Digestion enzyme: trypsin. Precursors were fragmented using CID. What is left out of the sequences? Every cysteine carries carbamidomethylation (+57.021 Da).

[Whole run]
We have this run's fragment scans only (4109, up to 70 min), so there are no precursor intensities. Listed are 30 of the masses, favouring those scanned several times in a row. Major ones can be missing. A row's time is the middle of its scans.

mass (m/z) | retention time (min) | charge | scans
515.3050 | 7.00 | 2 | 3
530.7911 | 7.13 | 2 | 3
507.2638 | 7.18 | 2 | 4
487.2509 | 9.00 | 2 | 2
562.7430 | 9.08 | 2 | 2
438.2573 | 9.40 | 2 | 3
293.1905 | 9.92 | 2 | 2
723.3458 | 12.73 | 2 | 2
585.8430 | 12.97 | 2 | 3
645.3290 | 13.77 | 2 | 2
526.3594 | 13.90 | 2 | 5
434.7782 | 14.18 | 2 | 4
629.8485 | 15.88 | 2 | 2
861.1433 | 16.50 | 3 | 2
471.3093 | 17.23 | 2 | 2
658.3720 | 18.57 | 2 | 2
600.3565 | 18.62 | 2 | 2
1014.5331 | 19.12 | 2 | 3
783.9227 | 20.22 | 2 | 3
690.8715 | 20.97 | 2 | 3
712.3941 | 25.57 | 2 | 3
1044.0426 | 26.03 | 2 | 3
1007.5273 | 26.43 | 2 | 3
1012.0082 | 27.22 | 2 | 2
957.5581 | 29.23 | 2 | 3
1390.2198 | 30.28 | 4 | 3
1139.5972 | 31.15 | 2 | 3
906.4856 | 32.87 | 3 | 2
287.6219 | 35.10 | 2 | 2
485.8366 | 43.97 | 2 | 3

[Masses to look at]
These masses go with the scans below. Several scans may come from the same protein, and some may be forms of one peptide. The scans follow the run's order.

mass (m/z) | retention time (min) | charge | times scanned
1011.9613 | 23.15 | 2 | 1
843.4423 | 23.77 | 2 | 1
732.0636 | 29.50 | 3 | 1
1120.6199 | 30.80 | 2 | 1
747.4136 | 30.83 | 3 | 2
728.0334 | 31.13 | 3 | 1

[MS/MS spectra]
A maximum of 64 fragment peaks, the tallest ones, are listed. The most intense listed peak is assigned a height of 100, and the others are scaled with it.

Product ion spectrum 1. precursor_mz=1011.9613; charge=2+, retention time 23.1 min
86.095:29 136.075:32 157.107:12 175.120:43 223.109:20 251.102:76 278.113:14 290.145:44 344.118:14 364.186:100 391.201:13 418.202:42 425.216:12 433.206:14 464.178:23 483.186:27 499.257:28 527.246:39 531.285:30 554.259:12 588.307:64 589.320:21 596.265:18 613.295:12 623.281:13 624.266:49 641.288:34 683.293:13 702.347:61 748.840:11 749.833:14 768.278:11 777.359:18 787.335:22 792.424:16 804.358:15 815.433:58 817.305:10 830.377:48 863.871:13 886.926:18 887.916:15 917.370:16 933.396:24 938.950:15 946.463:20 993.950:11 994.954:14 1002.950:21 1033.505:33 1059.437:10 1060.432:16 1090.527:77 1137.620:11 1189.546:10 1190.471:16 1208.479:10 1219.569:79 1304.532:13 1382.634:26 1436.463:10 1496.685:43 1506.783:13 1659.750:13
What each peak is: immonium L/I = 86.095, immonium Y = 136.075, y1-18 = 157.107, y1 = 175.120, a2 = 223.109, b2 = 251.102, int. YN = 278.113, y2 = 290.145, b3 = 364.186, y3 = 418.202, int. NYEG = 464.178, a4 = 499.257, b4 = 527.246, y4 = 531.285, int. YLYN = 554.259, y5 = 588.307, a5 = 613.295, b5-18 = 623.281, b5-17 = 624.266, b5 = 641.288, y6 = 702.347, y13^2 = 748.840, b6-17 = 787.335, b6 = 804.358, y7 = 815.433, y14^2 = 830.377, y15^2 = 886.926, b7 = 933.396, y8 = 946.463, parent-18^2 = 1002.950, y9 = 1033.505, b9-18 = 1059.437, b9-17 = 1060.432, y10 = 1090.527, b10-18 = 1190.471, b10 = 1208.479, y11 = 1219.569, b11-17 = 1304.532, y12 = 1382.634, y13 = 1496.685, y14 = 1659.750
Suggested sequence: SYLYNYEGSMLNGLQDR - high

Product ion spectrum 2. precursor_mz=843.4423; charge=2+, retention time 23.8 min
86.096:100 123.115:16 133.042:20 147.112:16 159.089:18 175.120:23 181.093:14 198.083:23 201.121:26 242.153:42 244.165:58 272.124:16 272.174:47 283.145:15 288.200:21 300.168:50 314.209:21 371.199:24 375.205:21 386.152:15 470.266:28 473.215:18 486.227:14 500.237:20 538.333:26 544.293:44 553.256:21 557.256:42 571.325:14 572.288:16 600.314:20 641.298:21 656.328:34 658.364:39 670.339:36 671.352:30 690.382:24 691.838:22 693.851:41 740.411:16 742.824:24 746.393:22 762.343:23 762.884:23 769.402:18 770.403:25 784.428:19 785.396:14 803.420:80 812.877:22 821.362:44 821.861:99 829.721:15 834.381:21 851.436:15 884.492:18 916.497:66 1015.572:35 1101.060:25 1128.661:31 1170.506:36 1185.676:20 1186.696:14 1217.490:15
What each peak is: -
Suggested sequence: not identified

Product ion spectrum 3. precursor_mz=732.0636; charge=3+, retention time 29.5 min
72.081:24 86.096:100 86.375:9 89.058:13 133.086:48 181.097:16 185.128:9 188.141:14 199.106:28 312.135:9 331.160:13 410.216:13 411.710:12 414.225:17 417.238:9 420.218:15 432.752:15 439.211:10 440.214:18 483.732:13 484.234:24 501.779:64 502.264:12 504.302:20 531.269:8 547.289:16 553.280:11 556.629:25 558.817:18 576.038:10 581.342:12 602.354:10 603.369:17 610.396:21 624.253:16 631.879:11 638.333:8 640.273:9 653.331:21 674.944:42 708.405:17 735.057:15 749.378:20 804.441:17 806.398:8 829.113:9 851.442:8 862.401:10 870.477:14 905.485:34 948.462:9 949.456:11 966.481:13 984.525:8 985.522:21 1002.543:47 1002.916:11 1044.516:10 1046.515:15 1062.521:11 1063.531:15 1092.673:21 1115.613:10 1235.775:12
What each peak is: immonium V = 72.081, immonium L/I = 86.096, b3 = 410.216, y9^2 = 501.779, y5 = 602.354, y7 = 804.441, b8-17 = 862.401, y8 = 905.485, b9-18 = 948.462, b9-17 = 949.456, b9 = 966.481, y9-18 = 984.525, y9-17 = 985.522, y9 = 1002.543, b10-17 = 1062.521, y10 = 1115.613
Suggested sequence: YFVLNNAGSLIPTMAVSQLR - fairly high

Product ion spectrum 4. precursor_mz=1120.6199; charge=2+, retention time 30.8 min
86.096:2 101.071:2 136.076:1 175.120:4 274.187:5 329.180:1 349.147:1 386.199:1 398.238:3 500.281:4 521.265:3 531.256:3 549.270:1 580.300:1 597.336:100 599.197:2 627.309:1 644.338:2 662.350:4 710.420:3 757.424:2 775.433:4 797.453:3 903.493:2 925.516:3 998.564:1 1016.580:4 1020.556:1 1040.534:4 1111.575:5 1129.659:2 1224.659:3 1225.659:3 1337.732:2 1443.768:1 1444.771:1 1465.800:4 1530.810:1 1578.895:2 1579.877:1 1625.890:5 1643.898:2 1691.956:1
What each peak is: immonium L/I = 86.096, immonium Q = 101.071, immonium Y = 136.076, y1 = 175.120, y2 = 274.187, b3 = 329.180, int. QGY = 349.147, b4 = 386.199, y4 = 500.281, b5-18 = 531.256, b5 = 549.270, y5-17 = 580.300, y5 = 597.336, b6-18 = 644.338, b6 = 662.350, y6 = 710.420, b7-18 = 757.424, b7 = 775.433, y7 = 797.453, b8 = 903.493, y8 = 925.516, b9-18 = 998.564, b9 = 1016.580, y18^2 = 1020.556, y9 = 1040.534, y10 = 1111.575, b10 = 1129.659, y11 = 1224.659, y11 13C = 1225.659, y12 = 1337.732, b13 = 1443.768, b13 13C = 1444.771, y13 = 1465.800, b14 = 1530.810, y14 = 1578.895, b15-18 = 1625.890, b15 = 1643.898, y15 = 1691.956
Suggested sequence: TVQGYLIQILADQSLPPEVR - high

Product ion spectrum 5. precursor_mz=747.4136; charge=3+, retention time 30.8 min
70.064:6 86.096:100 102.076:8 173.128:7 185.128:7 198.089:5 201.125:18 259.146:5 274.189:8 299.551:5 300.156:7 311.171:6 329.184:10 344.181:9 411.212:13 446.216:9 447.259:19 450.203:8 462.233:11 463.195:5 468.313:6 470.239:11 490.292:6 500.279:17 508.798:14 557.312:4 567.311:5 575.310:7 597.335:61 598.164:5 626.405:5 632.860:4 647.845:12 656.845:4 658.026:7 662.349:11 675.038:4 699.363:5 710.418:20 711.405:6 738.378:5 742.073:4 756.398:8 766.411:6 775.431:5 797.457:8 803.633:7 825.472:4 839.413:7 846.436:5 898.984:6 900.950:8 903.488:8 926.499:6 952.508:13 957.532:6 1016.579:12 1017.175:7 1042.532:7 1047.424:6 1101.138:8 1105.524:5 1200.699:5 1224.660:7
The same neutral mass as scan 4, in a different charge state and at about the same time. Recurring here: that scan's b8, b9, y2, y4, y5, y6, y7 and y11.
What each peak is: immonium P = 70.064, immonium L/I = 86.096, a2 = 173.128, int. LA = 185.128, b2 = 201.125, y2 = 274.189, int. LAD = 300.156, b3-18 = 311.171, b3 = 329.184, int. GYLI = 447.259, int. QGYL = 462.233, y4 = 500.279, y5 = 597.335, b6 = 662.349, y6 = 710.418, b7 = 775.431, y7 = 797.457, b8 = 903.488, b9 = 1016.579, b11 = 1200.699, y11 = 1224.660
Suggested sequence: TVQGYLIQILADQSLPPEVR - high

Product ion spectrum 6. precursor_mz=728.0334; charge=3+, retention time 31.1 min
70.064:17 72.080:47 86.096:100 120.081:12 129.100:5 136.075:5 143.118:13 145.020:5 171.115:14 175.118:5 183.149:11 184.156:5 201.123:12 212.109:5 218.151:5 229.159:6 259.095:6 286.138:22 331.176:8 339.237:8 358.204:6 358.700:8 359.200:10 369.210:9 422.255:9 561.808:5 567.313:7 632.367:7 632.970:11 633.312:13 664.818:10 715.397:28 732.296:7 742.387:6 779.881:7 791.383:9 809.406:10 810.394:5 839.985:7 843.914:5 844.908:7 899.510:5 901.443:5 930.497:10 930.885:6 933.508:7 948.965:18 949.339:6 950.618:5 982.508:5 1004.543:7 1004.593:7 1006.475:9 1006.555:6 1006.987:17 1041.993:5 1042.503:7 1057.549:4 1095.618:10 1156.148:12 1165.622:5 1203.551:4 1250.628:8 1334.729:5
What each peak is: -
Suggested sequence: no peptide assigned

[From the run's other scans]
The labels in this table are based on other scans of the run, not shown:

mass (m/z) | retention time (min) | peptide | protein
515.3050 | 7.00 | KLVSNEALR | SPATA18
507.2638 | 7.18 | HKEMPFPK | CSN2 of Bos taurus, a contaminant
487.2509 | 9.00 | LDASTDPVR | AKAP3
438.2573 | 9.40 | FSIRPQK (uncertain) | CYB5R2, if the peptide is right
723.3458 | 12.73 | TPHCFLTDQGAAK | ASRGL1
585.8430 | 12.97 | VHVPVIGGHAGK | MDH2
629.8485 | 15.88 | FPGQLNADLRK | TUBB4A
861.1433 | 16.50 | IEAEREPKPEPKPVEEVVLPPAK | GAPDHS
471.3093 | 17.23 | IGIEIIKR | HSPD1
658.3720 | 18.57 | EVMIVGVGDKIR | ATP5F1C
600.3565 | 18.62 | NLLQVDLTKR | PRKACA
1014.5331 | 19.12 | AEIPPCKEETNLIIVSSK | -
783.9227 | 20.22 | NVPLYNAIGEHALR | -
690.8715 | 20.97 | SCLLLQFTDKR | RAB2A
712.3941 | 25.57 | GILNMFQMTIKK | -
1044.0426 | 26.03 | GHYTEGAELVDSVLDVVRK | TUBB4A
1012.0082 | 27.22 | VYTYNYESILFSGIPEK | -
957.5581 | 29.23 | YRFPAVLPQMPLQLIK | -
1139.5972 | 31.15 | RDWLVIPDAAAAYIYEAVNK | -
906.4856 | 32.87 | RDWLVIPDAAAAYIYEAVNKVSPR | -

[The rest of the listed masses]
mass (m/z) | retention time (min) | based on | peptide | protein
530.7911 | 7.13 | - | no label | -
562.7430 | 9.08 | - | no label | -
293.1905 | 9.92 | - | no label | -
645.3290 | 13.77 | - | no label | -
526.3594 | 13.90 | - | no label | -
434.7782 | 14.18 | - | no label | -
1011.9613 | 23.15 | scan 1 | SYLYNYEGSMLNGLQDR | -
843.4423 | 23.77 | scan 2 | no label | -
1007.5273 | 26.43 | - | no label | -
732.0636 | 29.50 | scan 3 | YFVLNNAGSLIPTMAVSQLR | -
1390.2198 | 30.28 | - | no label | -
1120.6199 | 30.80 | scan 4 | TVQGYLIQILADQSLPPEVR | -
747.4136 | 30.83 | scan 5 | TVQGYLIQILADQSLPPEVR | -
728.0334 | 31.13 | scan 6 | no label | -
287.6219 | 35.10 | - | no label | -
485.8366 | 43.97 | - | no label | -